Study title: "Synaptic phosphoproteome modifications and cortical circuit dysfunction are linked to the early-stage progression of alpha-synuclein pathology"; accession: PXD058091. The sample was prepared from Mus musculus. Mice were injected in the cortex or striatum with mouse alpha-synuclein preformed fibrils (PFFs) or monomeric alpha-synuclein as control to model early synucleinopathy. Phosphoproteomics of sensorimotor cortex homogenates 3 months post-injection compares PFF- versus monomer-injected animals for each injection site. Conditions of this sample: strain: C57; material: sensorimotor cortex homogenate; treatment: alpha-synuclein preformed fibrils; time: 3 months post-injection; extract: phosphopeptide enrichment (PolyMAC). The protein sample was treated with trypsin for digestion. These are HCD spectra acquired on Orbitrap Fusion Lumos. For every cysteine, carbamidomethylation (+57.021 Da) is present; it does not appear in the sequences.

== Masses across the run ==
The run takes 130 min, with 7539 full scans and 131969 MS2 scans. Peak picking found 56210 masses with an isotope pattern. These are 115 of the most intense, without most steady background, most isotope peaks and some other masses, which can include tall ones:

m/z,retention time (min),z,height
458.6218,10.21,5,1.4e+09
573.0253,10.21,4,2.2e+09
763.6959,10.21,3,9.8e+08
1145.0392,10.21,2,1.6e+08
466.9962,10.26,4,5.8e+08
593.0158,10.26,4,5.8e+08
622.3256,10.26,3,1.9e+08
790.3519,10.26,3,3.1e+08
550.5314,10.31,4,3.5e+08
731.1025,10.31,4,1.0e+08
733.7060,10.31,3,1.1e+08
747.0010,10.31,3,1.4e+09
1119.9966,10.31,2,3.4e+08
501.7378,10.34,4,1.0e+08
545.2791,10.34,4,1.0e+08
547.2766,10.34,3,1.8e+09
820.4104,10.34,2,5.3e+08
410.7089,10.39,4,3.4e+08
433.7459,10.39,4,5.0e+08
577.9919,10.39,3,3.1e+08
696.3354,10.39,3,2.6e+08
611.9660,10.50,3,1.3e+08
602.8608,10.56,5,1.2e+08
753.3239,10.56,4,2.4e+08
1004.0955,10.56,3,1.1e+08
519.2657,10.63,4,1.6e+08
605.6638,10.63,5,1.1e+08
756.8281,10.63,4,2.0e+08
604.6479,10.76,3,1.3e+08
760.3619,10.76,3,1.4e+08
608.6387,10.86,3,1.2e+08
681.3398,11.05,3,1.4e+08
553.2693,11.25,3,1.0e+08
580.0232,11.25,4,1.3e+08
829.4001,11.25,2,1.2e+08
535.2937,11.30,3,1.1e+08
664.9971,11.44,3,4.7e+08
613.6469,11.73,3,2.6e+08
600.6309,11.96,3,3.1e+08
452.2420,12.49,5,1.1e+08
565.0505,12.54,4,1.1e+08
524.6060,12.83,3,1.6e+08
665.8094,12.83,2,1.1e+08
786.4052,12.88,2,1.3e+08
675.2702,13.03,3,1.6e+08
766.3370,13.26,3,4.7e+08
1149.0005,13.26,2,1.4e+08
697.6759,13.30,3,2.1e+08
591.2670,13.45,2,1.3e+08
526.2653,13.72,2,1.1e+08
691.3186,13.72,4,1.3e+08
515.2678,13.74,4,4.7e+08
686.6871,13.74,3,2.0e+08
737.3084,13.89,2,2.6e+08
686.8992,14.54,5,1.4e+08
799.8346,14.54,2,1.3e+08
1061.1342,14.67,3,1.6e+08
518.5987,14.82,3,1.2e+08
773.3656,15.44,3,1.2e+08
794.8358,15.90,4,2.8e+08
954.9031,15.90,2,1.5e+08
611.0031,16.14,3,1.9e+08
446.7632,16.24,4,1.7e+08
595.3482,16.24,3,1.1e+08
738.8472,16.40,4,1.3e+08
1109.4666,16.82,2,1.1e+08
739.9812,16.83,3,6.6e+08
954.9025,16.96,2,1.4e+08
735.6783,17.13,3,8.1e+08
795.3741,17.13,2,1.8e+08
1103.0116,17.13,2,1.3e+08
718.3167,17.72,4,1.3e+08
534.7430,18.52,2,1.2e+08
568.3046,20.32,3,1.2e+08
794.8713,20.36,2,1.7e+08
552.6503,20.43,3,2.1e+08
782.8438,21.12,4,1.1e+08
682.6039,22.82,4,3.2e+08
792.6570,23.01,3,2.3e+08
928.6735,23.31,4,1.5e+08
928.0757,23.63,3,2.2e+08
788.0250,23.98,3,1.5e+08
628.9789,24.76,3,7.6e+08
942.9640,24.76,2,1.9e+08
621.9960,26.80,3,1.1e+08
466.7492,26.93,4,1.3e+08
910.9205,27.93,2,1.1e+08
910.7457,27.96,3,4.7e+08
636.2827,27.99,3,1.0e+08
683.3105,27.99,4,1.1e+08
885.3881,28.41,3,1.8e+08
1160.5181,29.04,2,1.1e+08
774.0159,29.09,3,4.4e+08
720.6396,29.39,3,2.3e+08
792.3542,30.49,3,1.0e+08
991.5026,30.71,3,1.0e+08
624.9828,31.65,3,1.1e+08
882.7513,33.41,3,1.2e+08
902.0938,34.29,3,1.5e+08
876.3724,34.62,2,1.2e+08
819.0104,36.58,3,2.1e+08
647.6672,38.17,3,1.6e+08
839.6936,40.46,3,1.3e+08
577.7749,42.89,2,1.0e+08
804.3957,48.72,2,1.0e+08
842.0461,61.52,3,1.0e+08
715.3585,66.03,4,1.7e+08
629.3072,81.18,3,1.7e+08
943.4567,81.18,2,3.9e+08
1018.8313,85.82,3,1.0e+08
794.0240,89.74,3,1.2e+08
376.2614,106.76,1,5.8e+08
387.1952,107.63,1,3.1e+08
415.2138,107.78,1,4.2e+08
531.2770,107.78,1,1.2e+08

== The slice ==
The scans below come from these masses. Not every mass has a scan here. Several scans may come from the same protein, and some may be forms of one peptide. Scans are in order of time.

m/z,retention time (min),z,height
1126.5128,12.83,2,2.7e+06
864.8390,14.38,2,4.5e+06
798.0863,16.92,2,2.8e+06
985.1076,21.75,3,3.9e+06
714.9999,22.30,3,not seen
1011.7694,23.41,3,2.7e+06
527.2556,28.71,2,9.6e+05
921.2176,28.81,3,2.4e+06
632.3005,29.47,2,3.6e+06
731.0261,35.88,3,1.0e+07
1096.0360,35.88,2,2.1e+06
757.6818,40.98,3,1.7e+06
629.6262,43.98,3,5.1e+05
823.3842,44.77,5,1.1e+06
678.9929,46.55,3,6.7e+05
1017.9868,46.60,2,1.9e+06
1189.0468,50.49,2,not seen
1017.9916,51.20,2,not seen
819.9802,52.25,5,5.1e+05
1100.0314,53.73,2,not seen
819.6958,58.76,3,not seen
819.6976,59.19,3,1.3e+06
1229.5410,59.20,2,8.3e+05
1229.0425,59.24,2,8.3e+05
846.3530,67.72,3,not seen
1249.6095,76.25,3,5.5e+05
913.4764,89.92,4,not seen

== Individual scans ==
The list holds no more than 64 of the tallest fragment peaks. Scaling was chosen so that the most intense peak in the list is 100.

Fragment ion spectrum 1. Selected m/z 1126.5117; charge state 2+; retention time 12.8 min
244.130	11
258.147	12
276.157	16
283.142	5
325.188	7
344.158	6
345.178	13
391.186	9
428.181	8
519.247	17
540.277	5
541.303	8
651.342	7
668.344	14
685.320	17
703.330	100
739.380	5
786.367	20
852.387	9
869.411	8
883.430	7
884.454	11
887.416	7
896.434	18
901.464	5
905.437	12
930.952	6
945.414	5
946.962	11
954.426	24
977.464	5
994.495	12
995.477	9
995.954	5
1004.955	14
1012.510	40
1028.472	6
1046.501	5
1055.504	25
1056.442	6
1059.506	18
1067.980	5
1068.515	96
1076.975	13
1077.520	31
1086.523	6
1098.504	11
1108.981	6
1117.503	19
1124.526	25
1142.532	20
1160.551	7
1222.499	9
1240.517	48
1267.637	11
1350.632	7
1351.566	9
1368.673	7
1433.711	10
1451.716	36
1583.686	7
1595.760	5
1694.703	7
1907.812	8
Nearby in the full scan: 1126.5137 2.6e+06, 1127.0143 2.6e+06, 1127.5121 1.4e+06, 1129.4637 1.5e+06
Plausible peptides:
#1 DKTPVQSQQPSATT(+79.97)PSGADEK: very high
Labelled peaks: 244.130 b2, 258.147 y2-H2O, 276.157 y2, 325.188 internal PVQ, 344.158 internal QSQ, 345.178 b3, 391.186 y3, 428.181 internal PSGAD, 519.247 y5, 540.277 internal PVQSQ, 541.303 b5, 651.342 b6-H2O, 668.344 internal PVQSQQ, 685.320 y7-H2O, 703.330 y7, 739.380 b7-NH3, 786.367 y8-H3PO4, 884.454 b8, 887.416 y9-H3PO4, 905.437 y18-H3PO4^2, 945.414 y18-H2O^2, 954.426 y18^2, 994.495 b9-H2O, 995.477 b9-NH3, 995.954 y19-H2O^2, 1004.955 y19^2, 1012.510 b9, 1056.442 y10, 1077.520 p-H3PO4^2, 1117.503 p-H2O^2, 1142.532 y12-H3PO4, 1222.499 y12-H2O, 1240.517 y12, 1267.637 b12, 1351.566 y13-NH3, 1368.673 b13, 1451.716 b14-H3PO4, 1583.686 y15, 1694.703 y16-NH3

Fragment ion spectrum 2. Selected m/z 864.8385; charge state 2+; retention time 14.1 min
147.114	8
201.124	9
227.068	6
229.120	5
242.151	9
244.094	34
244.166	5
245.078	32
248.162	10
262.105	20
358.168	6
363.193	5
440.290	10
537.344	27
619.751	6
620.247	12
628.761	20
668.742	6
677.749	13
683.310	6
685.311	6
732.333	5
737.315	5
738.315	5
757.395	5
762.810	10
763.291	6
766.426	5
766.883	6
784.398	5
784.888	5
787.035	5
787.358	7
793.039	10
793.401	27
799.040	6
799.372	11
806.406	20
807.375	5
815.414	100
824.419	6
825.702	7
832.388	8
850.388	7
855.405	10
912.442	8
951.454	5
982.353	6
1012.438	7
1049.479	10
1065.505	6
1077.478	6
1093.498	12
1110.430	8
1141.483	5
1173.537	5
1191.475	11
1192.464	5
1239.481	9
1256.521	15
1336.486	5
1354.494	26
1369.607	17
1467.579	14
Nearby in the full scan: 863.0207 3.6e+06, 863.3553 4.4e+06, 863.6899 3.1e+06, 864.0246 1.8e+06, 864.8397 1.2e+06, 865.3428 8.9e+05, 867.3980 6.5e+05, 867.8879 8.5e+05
Plausible peptides:
#1 GTDDS(+79.97)PKNSQEDLQD: high
Labelled peaks: 244.094 y2-H2O, 245.078 y2-NH3, 262.105 y2, 358.168 y3-NH3, 620.247 b11^2, 628.761 b12-H3PO4^2, 668.742 b12-H2O^2, 677.749 b12^2, 683.310 b7-H3PO4, 685.311 b13-H3PO4^2, 982.353 b9, 1012.438 b10-H3PO4, 1110.430 b10, 1141.483 b11-H3PO4, 1173.537 y10, 1239.481 b11, 1256.521 b12-H3PO4, 1336.486 b12-H2O, 1354.494 b12, 1369.607 b13-H3PO4, 1467.579 b13

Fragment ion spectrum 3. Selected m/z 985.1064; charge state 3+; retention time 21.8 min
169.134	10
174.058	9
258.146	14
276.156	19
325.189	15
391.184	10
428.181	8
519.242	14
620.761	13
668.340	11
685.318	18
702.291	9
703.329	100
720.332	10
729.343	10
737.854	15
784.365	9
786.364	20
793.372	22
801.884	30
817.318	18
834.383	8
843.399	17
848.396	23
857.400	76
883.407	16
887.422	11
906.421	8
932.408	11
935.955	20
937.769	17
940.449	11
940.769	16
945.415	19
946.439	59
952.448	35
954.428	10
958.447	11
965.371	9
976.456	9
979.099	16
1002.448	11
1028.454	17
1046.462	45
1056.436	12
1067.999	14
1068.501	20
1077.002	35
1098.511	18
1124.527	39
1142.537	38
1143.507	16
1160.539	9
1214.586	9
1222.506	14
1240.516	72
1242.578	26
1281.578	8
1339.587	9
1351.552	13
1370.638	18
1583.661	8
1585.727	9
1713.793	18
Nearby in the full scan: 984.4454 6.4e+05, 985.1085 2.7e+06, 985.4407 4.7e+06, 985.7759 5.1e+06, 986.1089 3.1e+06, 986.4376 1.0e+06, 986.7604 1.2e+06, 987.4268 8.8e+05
Against scan 1, this peptide measures about 701.29 Da heavier. Recurring here: that scan's y2, y3, y5, y7, y10, y12, y15 and y18^2. Shifted by that mass: scan 1's b2 to 945.415 (b8 here), b3 to 1046.462 (b9 here), b5 to 1242.578 (b11 here), b8 to 1585.727 (b14 here), b9 to 1713.793 (b15 here).
Plausible peptides:
#1 (+42.01)-MEEGGRDKTPVQSQQPSATT(+79.97)PSGADEK: high
Labelled peaks: 174.058 b1, 258.146 y2-H2O, 276.156 y2, 325.189 internal PVQ, 391.184 y3, 428.181 internal PSGAD, 519.242 y5, 620.761 y12^2, 668.340 internal PVQSQQ, 685.318 y7-H2O, 702.291 b6, 703.329 y7, 720.332 b13-H2O^2, 729.343 b13^2, 784.365 b14-H2O^2, 786.364 y8-H3PO4, 793.372 b14^2, 817.318 b7, 848.396 b15-H2O^2, 857.400 b15^2, 887.422 y9-H3PO4, 945.415 b8, 952.448 p-H3PO4^3, 954.428 y18^2, 958.447 y10-H3PO4, 976.456 b18-NH3^2, 979.099 p-H2O^3, 1028.454 b9-H2O, 1046.462 b9, 1056.436 y10, 1077.002 b20-H3PO4^2, 1142.537 y12-H3PO4, 1143.507 b10, 1214.586 a11, 1222.506 y12-H2O, 1240.516 y12, 1242.578 b11, 1339.587 b25^2, 1351.552 y13-NH3, 1370.638 b12, 1583.661 y15, 1585.727 b14, 1713.793 b15

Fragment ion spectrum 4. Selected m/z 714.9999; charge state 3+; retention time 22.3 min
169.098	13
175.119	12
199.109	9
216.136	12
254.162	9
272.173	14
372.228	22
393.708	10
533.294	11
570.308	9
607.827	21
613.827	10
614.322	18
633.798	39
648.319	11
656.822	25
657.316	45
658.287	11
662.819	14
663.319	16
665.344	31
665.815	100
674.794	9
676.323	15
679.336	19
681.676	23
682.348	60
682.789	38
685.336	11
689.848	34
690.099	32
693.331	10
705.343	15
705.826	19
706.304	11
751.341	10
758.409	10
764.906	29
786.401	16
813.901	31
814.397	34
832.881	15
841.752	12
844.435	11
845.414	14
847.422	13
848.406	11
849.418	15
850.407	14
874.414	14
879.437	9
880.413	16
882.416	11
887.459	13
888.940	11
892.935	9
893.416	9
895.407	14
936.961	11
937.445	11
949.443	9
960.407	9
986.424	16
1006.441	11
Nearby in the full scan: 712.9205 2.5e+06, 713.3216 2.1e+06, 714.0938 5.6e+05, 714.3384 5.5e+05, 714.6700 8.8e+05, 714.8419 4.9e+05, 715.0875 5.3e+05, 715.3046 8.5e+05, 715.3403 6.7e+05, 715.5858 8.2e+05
Plausible peptides:
#1 DGPSSAPATPTKAPYS(+79.97)PTTSK via the M+2 peak: moderate
Labelled peaks: 216.136 y2-H2O, 533.294 y5, 679.336 y12^2, 681.676 p-H3PO4^3, 764.906 y15-H3PO4^2, 813.901 y15^2, 814.397 y15^2 iso1, 849.418 y16^2, 887.459 y18-H3PO4^2, 892.935 y17^2, 895.407 b18-NH3^2, 960.407 y8

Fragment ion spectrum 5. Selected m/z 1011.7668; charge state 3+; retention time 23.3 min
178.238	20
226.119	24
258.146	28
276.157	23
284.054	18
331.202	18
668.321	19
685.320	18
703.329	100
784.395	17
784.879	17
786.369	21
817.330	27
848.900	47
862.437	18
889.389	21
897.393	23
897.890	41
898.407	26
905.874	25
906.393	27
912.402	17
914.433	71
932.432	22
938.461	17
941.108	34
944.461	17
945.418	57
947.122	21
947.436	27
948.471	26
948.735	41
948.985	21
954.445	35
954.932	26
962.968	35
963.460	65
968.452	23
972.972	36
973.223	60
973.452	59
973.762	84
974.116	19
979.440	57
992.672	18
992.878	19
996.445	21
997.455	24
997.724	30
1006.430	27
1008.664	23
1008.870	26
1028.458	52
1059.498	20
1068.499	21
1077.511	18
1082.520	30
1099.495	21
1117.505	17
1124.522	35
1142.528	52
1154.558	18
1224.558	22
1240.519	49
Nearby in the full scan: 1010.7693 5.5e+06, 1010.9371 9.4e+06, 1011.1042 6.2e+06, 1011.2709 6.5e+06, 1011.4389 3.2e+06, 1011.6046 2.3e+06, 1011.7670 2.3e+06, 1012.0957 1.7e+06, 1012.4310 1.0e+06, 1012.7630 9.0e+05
Relative to scan 3, this peptide measures about 79.98 Da heavier. The peaks in common include that scan's b7, b8, y2, y7, y12 and y18^2. Moved by the same mass, divided by the ion's charge: scan 3's b15^2 to 897.393.
Plausible peptides:
#1 (+42.01)-MEEGGRDKT(+79.97)PVQSQQPSATT(+79.97)PSGADEK: moderate
#2 (+42.01)-MEEGGRDKTPVQS(+79.97)QQPSATT(+79.97)PSGADEK: very low
#3 (+42.01)-MEEGGRDKT(+79.97)PVQSQQPS(+79.97)ATTPSGADEK: very low
Labelled peaks, taking the likeliest candidate: 258.146 y2-H2O, 276.157 y2, 685.320 y7-H2O, 703.329 y7, 786.369 y8-H3PO4, 817.330 b7, 897.393 b15^2, 897.890 b15^2 iso1, 945.418 b8, 954.445 y18^2, 1028.458 b9-H3PO4, 1117.505 y21-H3PO4^2, 1142.528 y12-H3PO4, 1224.558 b11-H3PO4, 1240.519 y12

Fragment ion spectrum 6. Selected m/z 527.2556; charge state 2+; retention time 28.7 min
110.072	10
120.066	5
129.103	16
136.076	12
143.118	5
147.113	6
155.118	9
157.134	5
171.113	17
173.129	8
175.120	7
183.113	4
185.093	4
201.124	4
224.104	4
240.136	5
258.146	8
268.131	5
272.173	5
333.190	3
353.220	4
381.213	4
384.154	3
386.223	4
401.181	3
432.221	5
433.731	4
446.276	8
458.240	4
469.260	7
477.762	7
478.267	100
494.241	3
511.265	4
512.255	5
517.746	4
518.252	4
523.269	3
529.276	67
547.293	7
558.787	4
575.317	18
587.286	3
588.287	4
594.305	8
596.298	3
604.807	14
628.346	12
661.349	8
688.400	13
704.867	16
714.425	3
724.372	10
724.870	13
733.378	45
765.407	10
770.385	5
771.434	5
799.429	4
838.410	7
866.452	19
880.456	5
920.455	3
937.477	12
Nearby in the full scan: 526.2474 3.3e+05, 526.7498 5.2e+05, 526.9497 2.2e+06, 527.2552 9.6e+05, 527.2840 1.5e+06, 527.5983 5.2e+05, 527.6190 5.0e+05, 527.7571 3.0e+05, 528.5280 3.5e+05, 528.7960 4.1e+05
Plausible peptides:
#1 SPT(+79.97)LELASR: moderate
#2 S(+79.97)PTLELASR: very low
Labelled peaks, taking the likeliest candidate: 175.120 y1, 185.093 b2, 268.131 b3-H3PO4, 333.190 y3, 381.213 b4-H3PO4, 386.223 y7-H3PO4^2, 446.276 y4, 478.267 p-H3PO4^2, 518.252 p-H2O^2, 575.317 y5, 688.400 y6, 771.434 y7-H3PO4

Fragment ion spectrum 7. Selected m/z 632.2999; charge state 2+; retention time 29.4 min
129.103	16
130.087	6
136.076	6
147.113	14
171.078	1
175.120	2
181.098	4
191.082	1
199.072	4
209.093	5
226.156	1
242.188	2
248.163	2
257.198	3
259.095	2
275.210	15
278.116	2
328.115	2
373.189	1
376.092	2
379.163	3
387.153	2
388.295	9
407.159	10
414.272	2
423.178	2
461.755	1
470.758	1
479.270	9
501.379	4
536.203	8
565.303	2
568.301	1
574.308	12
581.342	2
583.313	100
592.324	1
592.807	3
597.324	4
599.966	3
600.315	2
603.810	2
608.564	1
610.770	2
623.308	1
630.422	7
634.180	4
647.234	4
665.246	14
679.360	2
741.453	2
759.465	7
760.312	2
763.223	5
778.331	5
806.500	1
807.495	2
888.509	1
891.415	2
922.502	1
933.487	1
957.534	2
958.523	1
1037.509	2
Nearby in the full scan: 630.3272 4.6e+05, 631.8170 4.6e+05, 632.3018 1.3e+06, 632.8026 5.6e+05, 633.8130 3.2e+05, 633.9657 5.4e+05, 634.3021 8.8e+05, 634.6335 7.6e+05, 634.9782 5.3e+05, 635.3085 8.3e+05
Plausible peptides: unidentified

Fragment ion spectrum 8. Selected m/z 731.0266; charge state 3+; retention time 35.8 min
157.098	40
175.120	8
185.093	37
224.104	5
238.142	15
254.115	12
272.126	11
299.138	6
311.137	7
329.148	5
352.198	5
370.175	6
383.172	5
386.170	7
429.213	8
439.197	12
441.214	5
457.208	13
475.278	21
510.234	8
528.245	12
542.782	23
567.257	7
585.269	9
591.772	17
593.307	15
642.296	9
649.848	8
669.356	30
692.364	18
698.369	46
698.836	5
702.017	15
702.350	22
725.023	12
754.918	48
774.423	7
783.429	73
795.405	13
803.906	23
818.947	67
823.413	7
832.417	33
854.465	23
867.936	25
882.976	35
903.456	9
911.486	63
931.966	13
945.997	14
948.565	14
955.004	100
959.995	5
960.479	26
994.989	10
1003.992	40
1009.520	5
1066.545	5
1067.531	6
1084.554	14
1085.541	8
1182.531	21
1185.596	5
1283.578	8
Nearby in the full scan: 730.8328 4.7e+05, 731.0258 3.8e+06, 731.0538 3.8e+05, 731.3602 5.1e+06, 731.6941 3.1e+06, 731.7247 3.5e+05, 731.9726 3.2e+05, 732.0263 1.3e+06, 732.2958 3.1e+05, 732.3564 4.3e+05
Plausible peptides:
#1 SPSGGAAGPLLTPSQS(+79.97)LDGSRR: low
#2 SPSGGAAGPLLTPS(+79.97)QSLDGSRR: low
Labelled peaks, taking the likeliest candidate: 157.098 a2, 175.120 y1, 185.093 b2, 238.142 y4^2, 254.115 b3-H2O, 272.126 b3, 299.138 internal PSGG, 311.137 b4-H2O, 329.148 b4, 352.198 y6^2, 370.175 internal PSGGA, 386.170 b5, 429.213 a6, 439.197 b6-H2O, 441.214 internal PSGGAA, 457.208 b6, 475.278 y4, 510.234 b7-H2O, 528.245 b7, 542.782 y10-H3PO4^2, 567.257 b8-H2O, 585.269 b8, 591.772 y10^2, 593.307 y11-H3PO4^2, 642.296 y11^2, 649.848 y12-H3PO4^2, 698.369 p-H3PO4^3, 698.836 y12^2, 702.017 y21^3, 702.350 y21^3 iso1, 725.023 p-H2O^3, 754.918 y14-H3PO4^2, 783.429 y15-H3PO4^2, 795.405 b10, 803.906 y14^2, 818.947 y16-H3PO4^2, 823.413 y15-H2O^2, 832.417 y15^2, 854.465 y17-H3PO4^2, 867.936 y16^2, 882.976 y18-H3PO4^2, 903.456 y17^2, 911.486 y19-H3PO4^2, 931.966 y18^2, 955.004 y20-H3PO4^2, 959.995 b21-H3PO4^2, 960.479 y19^2, 994.989 y20-H2O^2, 1003.992 y20^2, 1084.554 y10-H3PO4, 1182.531 y10, 1185.596 y11-H3PO4, 1283.578 y11

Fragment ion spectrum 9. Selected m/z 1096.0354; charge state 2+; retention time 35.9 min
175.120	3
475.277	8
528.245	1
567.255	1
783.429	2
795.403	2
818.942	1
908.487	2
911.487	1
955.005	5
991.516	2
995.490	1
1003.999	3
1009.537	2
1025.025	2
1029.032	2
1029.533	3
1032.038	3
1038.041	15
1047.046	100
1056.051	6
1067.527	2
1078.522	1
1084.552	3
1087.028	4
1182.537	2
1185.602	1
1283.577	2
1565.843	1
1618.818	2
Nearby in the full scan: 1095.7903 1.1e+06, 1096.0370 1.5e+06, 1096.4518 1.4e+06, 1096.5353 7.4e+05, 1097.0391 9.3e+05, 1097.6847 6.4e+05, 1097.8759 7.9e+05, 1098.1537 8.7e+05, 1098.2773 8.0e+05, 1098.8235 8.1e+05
Plausible peptides:
#1 SPSGGAAGPLLTPS(+79.97)QSLDGSRR: low
#2 SPSGGAAGPLLTPSQS(+79.97)LDGSRR: low
Labelled peaks, taking the likeliest candidate: 175.120 y1, 475.277 y4, 528.245 b7, 567.255 b8-H2O, 783.429 y15-H3PO4^2, 795.403 b10, 818.942 y16-H3PO4^2, 908.487 b11, 911.487 y19-H3PO4^2, 955.005 y20-H3PO4^2, 991.516 b12-H2O, 995.490 y20-NH3^2, 1003.999 y20^2, 1009.537 b12, 1047.046 p-H3PO4^2, 1084.552 y10-H3PO4, 1087.028 p-H2O^2, 1182.537 y10, 1185.602 y11-H3PO4, 1283.577 y11, 1565.843 y15-H3PO4, 1618.818 b18-H3PO4

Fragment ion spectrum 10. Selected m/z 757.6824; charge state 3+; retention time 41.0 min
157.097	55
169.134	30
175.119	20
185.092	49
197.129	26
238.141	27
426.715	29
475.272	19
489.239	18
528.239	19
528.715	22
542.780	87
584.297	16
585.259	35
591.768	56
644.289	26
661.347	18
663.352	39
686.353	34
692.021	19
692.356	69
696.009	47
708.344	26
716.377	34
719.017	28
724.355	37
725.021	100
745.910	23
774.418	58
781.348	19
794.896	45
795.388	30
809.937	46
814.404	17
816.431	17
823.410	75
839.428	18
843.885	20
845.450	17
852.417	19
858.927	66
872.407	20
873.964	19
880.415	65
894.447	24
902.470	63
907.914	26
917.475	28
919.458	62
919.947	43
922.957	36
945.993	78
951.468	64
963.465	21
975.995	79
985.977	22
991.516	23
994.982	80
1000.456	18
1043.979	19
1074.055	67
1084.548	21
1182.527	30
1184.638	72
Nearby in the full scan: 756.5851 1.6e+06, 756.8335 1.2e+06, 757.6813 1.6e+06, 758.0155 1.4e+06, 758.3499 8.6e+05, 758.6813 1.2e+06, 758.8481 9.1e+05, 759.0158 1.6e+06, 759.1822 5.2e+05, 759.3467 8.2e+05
Plausible peptides:
#1 SPSGGAAGPLLT(+79.97)PSQS(+79.97)LDGSRR: low
#2 SPSGGAAGPLLT(+79.97)PS(+79.97)QSLDGSRR: low
Labelled peaks, taking the likeliest candidate: 157.097 a2, 175.119 y1, 185.092 b2, 238.141 y4^2, 475.272 y4, 528.239 b7, 542.780 y10-H3PO4^2, 585.259 b8, 591.768 y10^2, 686.353 y6-NH3, 725.021 p-H3PO4^3, 794.896 y14-H3PO4^2, 823.410 y15-H3PO4^2, 843.885 y14^2, 858.927 y16-H3PO4^2, 894.447 y17-H3PO4^2, 907.914 y16^2, 922.957 y18-H3PO4^2, 951.468 y19-H3PO4^2, 991.516 b12-H3PO4, 994.982 y20-H3PO4^2, 1000.456 y19^2, 1043.979 y20^2, 1084.548 y10-H3PO4, 1182.527 y10

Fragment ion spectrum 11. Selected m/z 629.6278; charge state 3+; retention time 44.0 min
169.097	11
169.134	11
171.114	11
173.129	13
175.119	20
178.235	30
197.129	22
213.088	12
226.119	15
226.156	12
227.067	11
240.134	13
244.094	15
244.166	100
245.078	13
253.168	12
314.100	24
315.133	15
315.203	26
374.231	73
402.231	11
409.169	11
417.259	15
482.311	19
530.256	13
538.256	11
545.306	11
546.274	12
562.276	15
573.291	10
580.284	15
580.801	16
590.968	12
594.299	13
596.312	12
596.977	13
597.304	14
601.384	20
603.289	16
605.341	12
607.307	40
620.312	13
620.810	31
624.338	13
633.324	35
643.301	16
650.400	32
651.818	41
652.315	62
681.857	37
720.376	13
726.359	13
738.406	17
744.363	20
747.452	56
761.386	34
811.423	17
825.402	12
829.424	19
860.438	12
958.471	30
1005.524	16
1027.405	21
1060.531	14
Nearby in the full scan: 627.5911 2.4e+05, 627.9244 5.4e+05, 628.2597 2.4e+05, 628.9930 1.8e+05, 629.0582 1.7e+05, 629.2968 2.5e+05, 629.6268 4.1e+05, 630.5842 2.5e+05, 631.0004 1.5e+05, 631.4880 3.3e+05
Plausible peptides:
#1 (+42.01)-SDS(+79.97)LDNEEKPPAPPLR: moderate
#2 (+42.01)-S(+79.97)DSLDNEEKPPAPPLR: very low
Labelled peaks, taking the likeliest candidate: 175.119 y1, 227.067 b2-H2O, 245.078 b2, 314.100 b3-H3PO4, 374.231 y7^2, 482.311 y4, 624.338 y11^2, 650.400 y6, 681.857 y12^2, 738.406 y13^2, 747.452 y7

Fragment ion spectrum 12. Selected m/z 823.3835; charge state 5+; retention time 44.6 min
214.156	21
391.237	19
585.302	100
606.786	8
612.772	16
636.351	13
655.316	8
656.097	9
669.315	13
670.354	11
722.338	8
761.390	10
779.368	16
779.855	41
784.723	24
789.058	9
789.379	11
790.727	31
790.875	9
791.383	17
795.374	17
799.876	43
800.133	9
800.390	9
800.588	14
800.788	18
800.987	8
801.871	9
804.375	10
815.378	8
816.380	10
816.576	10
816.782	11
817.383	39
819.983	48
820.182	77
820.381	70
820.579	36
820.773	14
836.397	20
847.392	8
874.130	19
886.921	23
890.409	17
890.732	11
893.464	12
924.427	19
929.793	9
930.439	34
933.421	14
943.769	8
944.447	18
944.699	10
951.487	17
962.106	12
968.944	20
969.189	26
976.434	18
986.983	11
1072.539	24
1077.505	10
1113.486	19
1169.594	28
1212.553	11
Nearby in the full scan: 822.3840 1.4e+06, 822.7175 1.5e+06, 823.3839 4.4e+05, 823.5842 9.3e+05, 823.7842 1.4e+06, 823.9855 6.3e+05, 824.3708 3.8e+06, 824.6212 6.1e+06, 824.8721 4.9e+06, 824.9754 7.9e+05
Plausible peptides:
#1 QIAQS(+79.97)KEDDDVIVNKPHVSDEEEEEPPFYHHPFK: very low
#2 QIAQSKEDDDVIVNKPHVS(+79.97)DEEEEEPPFYHHPFK: very low
Labelled peaks, taking the likeliest candidate: 214.156 a2, 391.237 y3, 585.302 y9^2, 819.983 p-NH3^5, 820.182 p-NH3^5 iso1, 820.381 p-NH3^5 iso2, 820.579 p-NH3^5 iso3, 1072.539 y8, 1169.594 y9

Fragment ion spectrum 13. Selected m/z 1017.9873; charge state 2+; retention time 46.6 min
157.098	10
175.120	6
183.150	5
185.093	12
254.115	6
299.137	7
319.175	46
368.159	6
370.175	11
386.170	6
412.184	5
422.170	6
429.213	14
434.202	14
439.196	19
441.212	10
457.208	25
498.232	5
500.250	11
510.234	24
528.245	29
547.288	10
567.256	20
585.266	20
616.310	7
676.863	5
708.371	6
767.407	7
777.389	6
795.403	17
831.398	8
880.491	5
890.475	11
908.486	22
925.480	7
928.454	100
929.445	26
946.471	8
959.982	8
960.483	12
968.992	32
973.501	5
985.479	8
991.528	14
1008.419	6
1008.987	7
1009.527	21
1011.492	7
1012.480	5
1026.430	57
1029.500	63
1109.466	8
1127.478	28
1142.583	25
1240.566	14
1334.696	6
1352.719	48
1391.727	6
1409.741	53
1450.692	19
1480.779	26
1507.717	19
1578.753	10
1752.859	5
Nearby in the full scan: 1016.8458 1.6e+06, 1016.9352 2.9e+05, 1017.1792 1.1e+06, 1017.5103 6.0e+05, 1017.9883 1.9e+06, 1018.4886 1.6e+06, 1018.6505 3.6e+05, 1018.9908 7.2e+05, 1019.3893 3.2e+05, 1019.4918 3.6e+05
Plausible peptides:
#1 SPSGGAAGPLLTPSQS(+79.97)LDGSR: high
#2 SPSGGAAGPLLTPS(+79.97)QSLDGSR: very low
Labelled peaks, taking the likeliest candidate: 157.098 a2, 175.120 y1, 185.093 b2, 254.115 b3-H2O, 299.137 internal PSGG, 319.175 y3, 368.159 b5-H2O, 370.175 internal PSGGA, 386.170 b5, 429.213 a6, 434.202 y4, 439.196 b6-H2O, 441.212 internal PSGGAA, 457.208 b6, 500.250 a7, 510.234 b7-H2O, 528.245 b7, 547.288 y5, 567.256 b8-H2O, 585.266 b8, 616.310 y6-H3PO4, 676.863 y13-H3PO4^2, 767.407 a10, 777.389 b10-H2O, 795.403 b10, 831.398 y8-H3PO4, 880.491 a11, 890.475 b11-H2O, 908.486 b11, 925.480 y20-H3PO4^2, 928.454 y9-H3PO4, 968.992 p-H3PO4^2, 991.528 b12-H2O, 1008.419 y9-H2O, 1008.987 p-H2O^2, 1009.527 b12, 1026.430 y9, 1029.500 y10-H3PO4, 1109.466 y10-H2O, 1127.478 y10, 1142.583 y11-H3PO4, 1240.566 y11, 1352.719 y13-H3PO4, 1409.741 y14-H3PO4, 1450.692 y13, 1480.779 y15-H3PO4, 1507.717 y14, 1578.753 y15

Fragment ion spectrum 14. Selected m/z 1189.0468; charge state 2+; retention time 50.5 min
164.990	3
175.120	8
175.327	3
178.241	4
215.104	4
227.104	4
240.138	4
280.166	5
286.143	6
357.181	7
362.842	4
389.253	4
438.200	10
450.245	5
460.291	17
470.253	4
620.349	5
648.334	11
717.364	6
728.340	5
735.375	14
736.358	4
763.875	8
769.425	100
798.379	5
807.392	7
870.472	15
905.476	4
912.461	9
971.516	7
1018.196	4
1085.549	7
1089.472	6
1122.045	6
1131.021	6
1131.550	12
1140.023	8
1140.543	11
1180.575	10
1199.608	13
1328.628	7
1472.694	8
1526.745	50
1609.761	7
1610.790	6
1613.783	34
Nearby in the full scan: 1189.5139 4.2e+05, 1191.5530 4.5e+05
Plausible peptides:
#1 DVATS(+79.97)PISPTENNTTPPDALTR: moderate
#2 DVAT(+79.97)SPISPTENNTTPPDALTR: very low
Labelled peaks, taking the likeliest candidate: 175.120 y1, 215.104 b2, 286.143 b3, 389.253 y3, 460.291 y4, 763.875 y14^2, 769.425 y7, 798.379 y15-H2O^2, 807.392 y15^2, 870.472 y8, 912.461 y17^2, 971.516 y9, 1085.549 y10, 1131.550 y21^2, 1199.608 y11, 1328.628 y12, 1526.745 y14, 1613.783 y15

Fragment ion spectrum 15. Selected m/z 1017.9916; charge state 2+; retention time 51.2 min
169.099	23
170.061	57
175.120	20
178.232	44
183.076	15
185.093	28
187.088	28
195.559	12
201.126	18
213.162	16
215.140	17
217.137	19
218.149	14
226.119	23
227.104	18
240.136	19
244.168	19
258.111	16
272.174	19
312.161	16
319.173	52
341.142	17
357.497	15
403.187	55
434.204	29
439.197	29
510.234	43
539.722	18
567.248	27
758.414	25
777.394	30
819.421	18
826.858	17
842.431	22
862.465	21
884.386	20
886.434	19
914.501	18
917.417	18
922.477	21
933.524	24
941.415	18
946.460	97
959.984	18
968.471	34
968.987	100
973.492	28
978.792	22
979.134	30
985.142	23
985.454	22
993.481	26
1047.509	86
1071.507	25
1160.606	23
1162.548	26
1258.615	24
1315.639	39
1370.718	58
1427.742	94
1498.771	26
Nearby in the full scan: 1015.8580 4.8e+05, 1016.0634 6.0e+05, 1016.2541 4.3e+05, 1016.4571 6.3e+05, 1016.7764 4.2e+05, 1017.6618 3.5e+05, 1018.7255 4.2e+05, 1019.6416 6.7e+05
Same precursor as scan 13, but 5 min later. A modification may sit on another residue here, which would move the fragments between the two sites. Recurring here: scan 13's y1, y3 and y4.
Plausible peptides:
#1 S(+79.97)PSGGAAGPLLTPSQSLDGSR: low
#2 SPS(+79.97)GGAAGPLLTPSQSLDGSR: very low
Labelled peaks, taking the likeliest candidate: 175.120 y1, 185.093 internal PS, 201.126 internal SL, 215.140 internal LT, 226.119 internal AGP, 319.173 y3, 434.204 y4, 439.197 b6-H3PO4, 510.234 b7-H3PO4, 567.248 b8-H3PO4, 777.394 b10-H3PO4, 842.431 y18^2, 946.460 y9, 968.987 p-H3PO4^2, 1047.509 y10, 1071.507 b12-H2O, 1160.606 y11, 1370.718 y13, 1427.742 y14, 1498.771 y15

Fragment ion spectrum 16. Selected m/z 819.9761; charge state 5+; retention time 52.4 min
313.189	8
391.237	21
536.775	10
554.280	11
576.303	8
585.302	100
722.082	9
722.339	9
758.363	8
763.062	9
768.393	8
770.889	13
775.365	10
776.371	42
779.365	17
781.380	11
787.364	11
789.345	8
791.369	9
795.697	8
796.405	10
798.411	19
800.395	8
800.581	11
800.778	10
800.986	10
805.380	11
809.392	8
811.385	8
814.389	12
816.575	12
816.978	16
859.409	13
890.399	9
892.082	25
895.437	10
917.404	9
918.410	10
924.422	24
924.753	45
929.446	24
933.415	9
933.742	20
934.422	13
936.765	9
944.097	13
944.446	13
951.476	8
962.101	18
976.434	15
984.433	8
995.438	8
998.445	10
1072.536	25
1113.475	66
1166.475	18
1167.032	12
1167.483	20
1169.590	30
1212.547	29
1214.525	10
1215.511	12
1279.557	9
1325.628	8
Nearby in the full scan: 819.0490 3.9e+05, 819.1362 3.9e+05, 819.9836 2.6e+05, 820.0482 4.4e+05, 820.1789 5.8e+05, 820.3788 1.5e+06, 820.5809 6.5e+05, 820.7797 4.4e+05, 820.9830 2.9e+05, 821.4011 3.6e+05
Plausible peptides:
#1 (-17.03)-QIAQSKEDDDVIVNKPHVS(+79.97)DEEEEEPPFYHHPFK: high
Labelled peaks: 313.189 internal IAQ, 391.237 y3, 536.775 y8^2, 585.302 y9^2, 768.393 b7, 779.365 internal PPFYHH, 811.385 y6-NH3, 816.575 p-NH3^5, 890.399 b23^3, 924.422 y22^3, 924.753 y22^3 iso1, 933.415 b24^3, 933.742 b24^3 iso1, 962.101 y23^3, 976.434 b25^3, 998.445 b9, 1072.536 y8, 1113.475 b10, 1169.590 y9, 1212.547 b11, 1215.511 y19^2, 1279.557 y20^2, 1325.628 b12

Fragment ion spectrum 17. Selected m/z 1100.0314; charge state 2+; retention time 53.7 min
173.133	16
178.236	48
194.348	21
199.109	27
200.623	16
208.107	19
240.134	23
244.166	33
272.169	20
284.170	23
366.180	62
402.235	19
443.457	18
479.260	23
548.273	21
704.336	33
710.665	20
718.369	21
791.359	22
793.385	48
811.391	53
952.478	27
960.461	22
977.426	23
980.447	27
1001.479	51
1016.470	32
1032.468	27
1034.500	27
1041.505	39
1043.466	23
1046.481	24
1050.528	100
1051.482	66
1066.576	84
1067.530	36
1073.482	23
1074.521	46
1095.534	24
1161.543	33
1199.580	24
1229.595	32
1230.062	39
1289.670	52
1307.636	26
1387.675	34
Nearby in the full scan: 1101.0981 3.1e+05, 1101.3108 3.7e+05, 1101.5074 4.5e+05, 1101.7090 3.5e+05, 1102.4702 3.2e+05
Plausible peptides:
#1 LDHLSSSAPGS(+79.97)PPDLLESAPK via the M+1 peak: high
Labelled peaks: 244.166 y2, 366.180 b3, 402.235 y4, 479.260 b4, 793.385 b8-H2O, 811.391 b8, 1034.500 b11-H3PO4, 1050.528 p-H3PO4^2, 1066.576 y10, 1289.670 y13-H3PO4

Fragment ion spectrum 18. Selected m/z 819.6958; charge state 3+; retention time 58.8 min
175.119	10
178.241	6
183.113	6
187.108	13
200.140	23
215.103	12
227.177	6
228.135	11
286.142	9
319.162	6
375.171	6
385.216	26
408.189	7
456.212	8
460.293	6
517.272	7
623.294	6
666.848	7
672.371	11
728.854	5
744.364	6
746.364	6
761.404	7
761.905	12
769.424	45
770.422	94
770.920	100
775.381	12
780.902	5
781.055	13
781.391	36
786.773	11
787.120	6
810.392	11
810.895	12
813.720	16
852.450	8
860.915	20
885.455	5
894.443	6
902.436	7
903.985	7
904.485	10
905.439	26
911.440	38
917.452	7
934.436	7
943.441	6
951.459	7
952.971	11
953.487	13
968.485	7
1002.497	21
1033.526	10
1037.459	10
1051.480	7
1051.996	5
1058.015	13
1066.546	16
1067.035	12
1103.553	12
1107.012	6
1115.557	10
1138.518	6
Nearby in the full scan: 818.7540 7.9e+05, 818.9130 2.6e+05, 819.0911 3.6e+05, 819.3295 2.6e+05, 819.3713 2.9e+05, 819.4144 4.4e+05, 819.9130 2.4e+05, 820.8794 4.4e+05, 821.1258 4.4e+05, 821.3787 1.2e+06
Plausible peptides:
#1 DVATSPIS(+79.97)PTENNTT(+79.97)PPDALTR: low
#2 DVATS(+79.97)PISPTENNTT(+79.97)PPDALTR: very low
#3 DVATSPIS(+79.97)PTENNT(+79.97)TPPDALTR: very low
#4 DVATS(+79.97)PIS(+79.97)PTENNTTPPDALTR: very low
Labelled peaks, taking the likeliest candidate: 175.119 y1, 187.108 a2, 215.103 b2, 286.142 b3, 385.216 y7^2, 456.212 b5-H2O, 460.293 y4, 672.371 y6, 769.424 y7, 852.450 y8-H3PO4, 943.441 y17-H3PO4^2, 1051.480 y9

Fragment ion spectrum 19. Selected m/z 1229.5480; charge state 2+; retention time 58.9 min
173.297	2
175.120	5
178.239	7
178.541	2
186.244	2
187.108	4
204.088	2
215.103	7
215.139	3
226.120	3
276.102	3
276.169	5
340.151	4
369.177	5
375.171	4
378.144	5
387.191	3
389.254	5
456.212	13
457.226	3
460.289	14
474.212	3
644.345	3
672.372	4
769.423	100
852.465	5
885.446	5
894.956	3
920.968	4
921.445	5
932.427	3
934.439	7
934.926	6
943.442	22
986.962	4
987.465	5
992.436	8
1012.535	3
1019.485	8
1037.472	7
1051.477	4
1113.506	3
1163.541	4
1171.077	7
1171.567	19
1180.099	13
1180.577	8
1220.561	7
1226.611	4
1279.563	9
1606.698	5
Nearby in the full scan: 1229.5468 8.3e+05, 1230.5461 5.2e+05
Plausible peptides:
#1 DVATSPIS(+79.97)PTENNTT(+79.97)PPDALTR via the M+1 peak: high
Labelled peaks: 175.120 y1, 187.108 a2, 215.103 b2, 215.139 internal LT, 276.169 y2, 369.177 b4-H2O, 378.144 internal PIS(+79.97), 387.191 b4, 389.254 y3, 456.212 b5-H2O, 460.289 y4, 474.212 b5, 672.372 y6, 769.423 y7, 852.465 y8-H3PO4, 932.427 y8-H2O, 943.442 y17-H3PO4^2, 986.962 y18-H3PO4^2, 987.465 y18-H3PO4^2 iso1, 992.436 y17^2, 1037.472 y19-H3PO4^2, 1051.477 y9, 1279.563 y11, 1606.698 y14

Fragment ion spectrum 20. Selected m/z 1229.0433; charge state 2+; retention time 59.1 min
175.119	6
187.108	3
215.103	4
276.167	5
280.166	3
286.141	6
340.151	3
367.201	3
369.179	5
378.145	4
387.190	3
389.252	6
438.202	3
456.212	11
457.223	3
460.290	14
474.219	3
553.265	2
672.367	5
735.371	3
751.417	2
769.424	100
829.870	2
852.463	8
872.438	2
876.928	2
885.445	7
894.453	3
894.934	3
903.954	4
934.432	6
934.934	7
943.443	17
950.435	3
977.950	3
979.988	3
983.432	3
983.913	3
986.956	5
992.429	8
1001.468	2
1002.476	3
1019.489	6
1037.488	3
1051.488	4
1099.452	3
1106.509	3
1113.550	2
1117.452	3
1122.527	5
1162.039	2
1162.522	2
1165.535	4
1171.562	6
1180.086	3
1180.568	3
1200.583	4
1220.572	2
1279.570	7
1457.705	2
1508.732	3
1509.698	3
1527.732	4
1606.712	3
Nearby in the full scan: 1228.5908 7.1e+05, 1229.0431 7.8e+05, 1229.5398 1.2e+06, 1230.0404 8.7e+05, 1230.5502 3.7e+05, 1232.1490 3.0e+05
Plausible peptides:
#1 DVATSPIS(+79.97)PTENNTT(+79.97)PPDALTR: very high
Labelled peaks: 175.119 y1, 187.108 a2, 215.103 b2, 276.167 y2, 286.141 b3, 369.179 b4-H2O, 378.145 internal PIS(+79.97), 387.190 b4, 389.252 y3, 456.212 b5-H2O, 460.290 y4, 474.219 b5, 553.265 b6-H2O, 672.367 y6, 751.417 y7-H2O, 769.424 y7, 852.463 y8-H3PO4, 943.443 y17-H3PO4^2, 950.435 y8, 983.432 y17-H2O^2, 983.913 y17-NH3^2, 986.956 y18-H3PO4^2, 992.429 y17^2, 1037.488 y19-H3PO4^2, 1051.488 y9, 1122.527 y21-H3PO4^2, 1162.522 y21-H2O^2, 1165.535 y10, 1279.570 y11, 1508.732 y14-H3PO4, 1606.712 y14

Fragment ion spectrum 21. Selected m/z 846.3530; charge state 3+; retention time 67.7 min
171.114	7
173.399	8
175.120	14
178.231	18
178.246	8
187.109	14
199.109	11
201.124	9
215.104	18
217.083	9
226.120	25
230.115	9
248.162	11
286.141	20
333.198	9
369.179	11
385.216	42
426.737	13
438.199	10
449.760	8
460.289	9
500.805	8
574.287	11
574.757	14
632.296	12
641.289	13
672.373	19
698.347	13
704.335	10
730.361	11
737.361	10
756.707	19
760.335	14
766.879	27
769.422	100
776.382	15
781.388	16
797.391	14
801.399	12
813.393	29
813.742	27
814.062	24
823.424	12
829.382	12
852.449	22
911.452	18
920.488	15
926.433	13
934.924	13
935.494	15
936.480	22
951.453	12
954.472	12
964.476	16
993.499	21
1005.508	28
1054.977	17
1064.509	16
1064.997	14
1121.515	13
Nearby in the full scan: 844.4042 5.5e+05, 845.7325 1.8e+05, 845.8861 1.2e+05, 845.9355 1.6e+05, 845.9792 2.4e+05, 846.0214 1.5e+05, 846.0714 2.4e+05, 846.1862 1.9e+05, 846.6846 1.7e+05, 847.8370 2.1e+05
Plausible peptides:
#1 DVATS(+79.97)PIS(+79.97)PTENNTT(+79.97)PPDALTR: low
#2 DVATSPIS(+79.97)PT(+79.97)ENNTT(+79.97)PPDALTR: very low
#3 DVAT(+79.97)SPIS(+79.97)PTENNTT(+79.97)PPDALTR: very low
#4 DVATS(+79.97)PIS(+79.97)PT(+79.97)ENNTTPPDALTR: very low
Labelled peaks, taking the likeliest candidate: 175.120 y1, 187.109 a2, 215.104 b2, 286.141 b3, 369.179 b4-H2O, 385.216 y7^2, 426.737 y8-H3PO4^2, 460.289 y4, 574.757 y10-NH3^2, 672.373 y6, 769.422 y7

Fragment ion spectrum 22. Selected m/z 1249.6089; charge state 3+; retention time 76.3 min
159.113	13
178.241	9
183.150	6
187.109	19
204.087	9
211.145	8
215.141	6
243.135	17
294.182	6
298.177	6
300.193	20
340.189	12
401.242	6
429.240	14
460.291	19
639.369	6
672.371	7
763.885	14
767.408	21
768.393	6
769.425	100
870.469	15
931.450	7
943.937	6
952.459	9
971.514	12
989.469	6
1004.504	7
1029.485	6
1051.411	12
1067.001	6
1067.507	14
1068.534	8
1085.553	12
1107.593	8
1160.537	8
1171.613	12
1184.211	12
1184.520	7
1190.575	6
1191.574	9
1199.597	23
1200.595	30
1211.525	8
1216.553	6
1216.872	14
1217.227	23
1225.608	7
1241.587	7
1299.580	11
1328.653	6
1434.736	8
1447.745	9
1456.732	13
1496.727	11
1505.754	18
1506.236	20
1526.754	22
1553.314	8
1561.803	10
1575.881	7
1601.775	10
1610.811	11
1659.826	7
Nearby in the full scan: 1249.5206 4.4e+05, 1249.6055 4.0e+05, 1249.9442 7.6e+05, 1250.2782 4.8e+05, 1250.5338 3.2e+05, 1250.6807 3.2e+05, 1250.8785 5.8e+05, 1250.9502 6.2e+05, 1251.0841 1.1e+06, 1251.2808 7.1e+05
Against scan 20, this peptide measures about 1289.73 Da heavier. Shared peaks include that scan's y4, y6 and y7. Moved by the same mass: scan 20's b3 to 1575.881 (b15 here).
Plausible peptides:
#1 SVIEPLPVTPTRDVATS(+79.97)PIS(+79.97)PTENNTTPPDALTR: moderate
#2 SVIEPLPVTPTRDVAT(+79.97)SPIS(+79.97)PTENNTTPPDALTR: very low
#3 SVIEPLPVTPTRDVAT(+79.97)S(+79.97)PISPTENNTTPPDALTR: very low
Labelled peaks, taking the likeliest candidate: 159.113 a2, 183.150 internal PL-CO, 187.109 b2, 211.145 internal PL, 215.141 internal LT, 243.135 internal IE, 298.177 internal PVT, 300.193 b3, 340.189 internal IEP, 401.242 a4, 429.240 b4, 460.291 y4, 639.369 b6, 672.371 y6, 763.885 y14^2, 769.425 y7, 870.469 y8, 943.937 y17-NH3^2, 952.459 y17^2, 971.514 y9, 1068.534 y10-NH3, 1085.553 y10, 1199.597 y11, 1200.595 y11 iso1, 1225.608 b23-H3PO4^2, 1328.653 y12, 1505.754 y28-H3PO4^2, 1526.754 y14, 1575.881 b15, 1610.811 y30-H3PO4^2, 1659.826 y30^2

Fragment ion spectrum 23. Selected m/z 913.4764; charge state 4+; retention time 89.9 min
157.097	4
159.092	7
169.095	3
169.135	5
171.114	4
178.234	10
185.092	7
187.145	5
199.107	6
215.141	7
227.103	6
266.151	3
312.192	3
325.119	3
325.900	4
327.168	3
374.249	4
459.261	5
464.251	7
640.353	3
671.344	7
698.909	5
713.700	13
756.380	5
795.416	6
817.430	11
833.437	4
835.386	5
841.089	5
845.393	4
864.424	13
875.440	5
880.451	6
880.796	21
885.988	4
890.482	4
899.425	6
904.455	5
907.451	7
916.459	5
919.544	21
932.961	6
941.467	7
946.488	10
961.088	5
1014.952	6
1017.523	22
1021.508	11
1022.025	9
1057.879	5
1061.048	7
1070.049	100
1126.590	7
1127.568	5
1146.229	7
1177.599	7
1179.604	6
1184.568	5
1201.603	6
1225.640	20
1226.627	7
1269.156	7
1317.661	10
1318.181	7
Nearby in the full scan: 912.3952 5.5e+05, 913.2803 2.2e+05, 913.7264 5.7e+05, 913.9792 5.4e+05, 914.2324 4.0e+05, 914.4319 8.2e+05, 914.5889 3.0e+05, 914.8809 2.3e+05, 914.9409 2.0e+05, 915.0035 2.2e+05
Plausible peptides:
#1 KVIS(+79.97)PPPFAPSPTLPPAFHPEEFLDEDLKVAGK: high
Labelled peaks: 157.097 internal PS-CO, 171.114 internal VA, 185.092 internal PS, 187.145 internal TL-CO, 199.107 internal PT, 215.141 internal TL, 227.103 internal PE, 266.151 internal PPA, 312.192 internal PTL, 713.700 y19^3, 795.416 y14^2, 817.430 y22^3, 919.544 b9-H3PO4, 946.488 b8, 1017.523 b9, 1061.048 y19-H2O^2, 1070.049 y19^2, 1126.590 y20^2, 1201.603 b11, 1225.640 y22^2, 1269.156 y23^2

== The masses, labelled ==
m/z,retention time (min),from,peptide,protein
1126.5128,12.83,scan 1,DKTPVQSQQPSATT(+79.97)PSGADEK,Psmd2
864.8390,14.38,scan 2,GTDDS(+79.97)PKNSQEDLQD,Tceal3 (or a close relative)
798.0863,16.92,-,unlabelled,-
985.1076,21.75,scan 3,(+42.01)-MEEGGRDKTPVQSQQPSATT(+79.97)PSGADEK,Psmd2
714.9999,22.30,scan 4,DGPSSAPATPTKAPYS(+79.97)PTTSK via the M+2 peak (uncertain),"Vcpip1, if the peptide is right"
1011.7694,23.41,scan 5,(+42.01)-MEEGGRDKT(+79.97)PVQSQQPSATT(+79.97)PSGADEK (uncertain),"Psmd2, if the peptide is right"
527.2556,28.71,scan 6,SPT(+79.97)LELASR (site uncertain),Kctd12
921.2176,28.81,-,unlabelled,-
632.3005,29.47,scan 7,unlabelled,-
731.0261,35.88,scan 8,SPSGGAAGPLLTPSQS(+79.97)LDGSRR (site uncertain),Kctd12
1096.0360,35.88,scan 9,SPSGGAAGPLLTPS(+79.97)QSLDGSRR (site uncertain),Kctd12
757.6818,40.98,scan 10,SPSGGAAGPLLT(+79.97)PSQS(+79.97)LDGSRR (site uncertain),Kctd12
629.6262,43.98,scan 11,(+42.01)-SDS(+79.97)LDNEEKPPAPPLR (site uncertain),Pak3
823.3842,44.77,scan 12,QIAQS(+79.97)KEDDDVIVNKPHVSDEEEEEPPFYHHPFK (only a guess),"Son, if the peptide is right"
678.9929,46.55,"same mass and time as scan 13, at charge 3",SPSGGAAGPLLTPSQS(+79.97)LDGSR (site uncertain),Kctd12
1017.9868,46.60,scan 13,SPSGGAAGPLLTPSQS(+79.97)LDGSR (site uncertain),Kctd12
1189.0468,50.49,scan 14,DVATS(+79.97)PISPTENNTTPPDALTR (site uncertain),Pak1
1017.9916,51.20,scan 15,S(+79.97)PSGGAAGPLLTPSQSLDGSR (site uncertain),Kctd12
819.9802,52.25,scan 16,(-17.03)-QIAQSKEDDDVIVNKPHVS(+79.97)DEEEEEPPFYHHPFK,Son
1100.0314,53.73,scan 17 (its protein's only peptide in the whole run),LDHLSSSAPGS(+79.97)PPDLLESAPK via the M+1 peak,Rc3h1 (rests on one peptide)
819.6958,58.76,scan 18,DVATSPIS(+79.97)PTENNTT(+79.97)PPDALTR (only a guess),"Pak1, if the peptide is right"
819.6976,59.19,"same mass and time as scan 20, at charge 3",DVATSPIS(+79.97)PTENNTT(+79.97)PPDALTR,Pak1
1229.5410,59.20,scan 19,DVATSPIS(+79.97)PTENNTT(+79.97)PPDALTR via the M+1 peak,Pak1
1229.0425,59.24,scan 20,DVATSPIS(+79.97)PTENNTT(+79.97)PPDALTR,Pak1
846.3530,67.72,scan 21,DVATS(+79.97)PIS(+79.97)PTENNTT(+79.97)PPDALTR (only a guess),"Pak1, if the peptide is right"
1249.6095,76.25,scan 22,SVIEPLPVTPTRDVATS(+79.97)PIS(+79.97)PTENNTTPPDALTR (uncertain),"Pak1, if the peptide is right"
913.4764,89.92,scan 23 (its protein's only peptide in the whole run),KVIS(+79.97)PPPFAPSPTLPPAFHPEEFLDEDLKVAGK,Rc3h1 (rests on one peptide)

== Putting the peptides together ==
- Scans 1 and 3: 2 peptides of 26S proteasome non-ATPase regulatory subunit 2 (Psmd2, Q8VDM4). These scans cover residues 1-27 of its 908 residues. Scan 5 may belong here too.
- Scans 6, 8, 9, 10, 13 and 15: 3 peptides of BTB/POZ domain-containing protein KCTD12 (Kctd12, Q6WVG3). These scans cover residues 178-208 of its 327 residues.
- Scans 17 and 23: 2 peptides of Roquin-1 (Rc3h1, Q4VGL6). These scans cover residues 525-545 and 767-799 of its 1130 residues.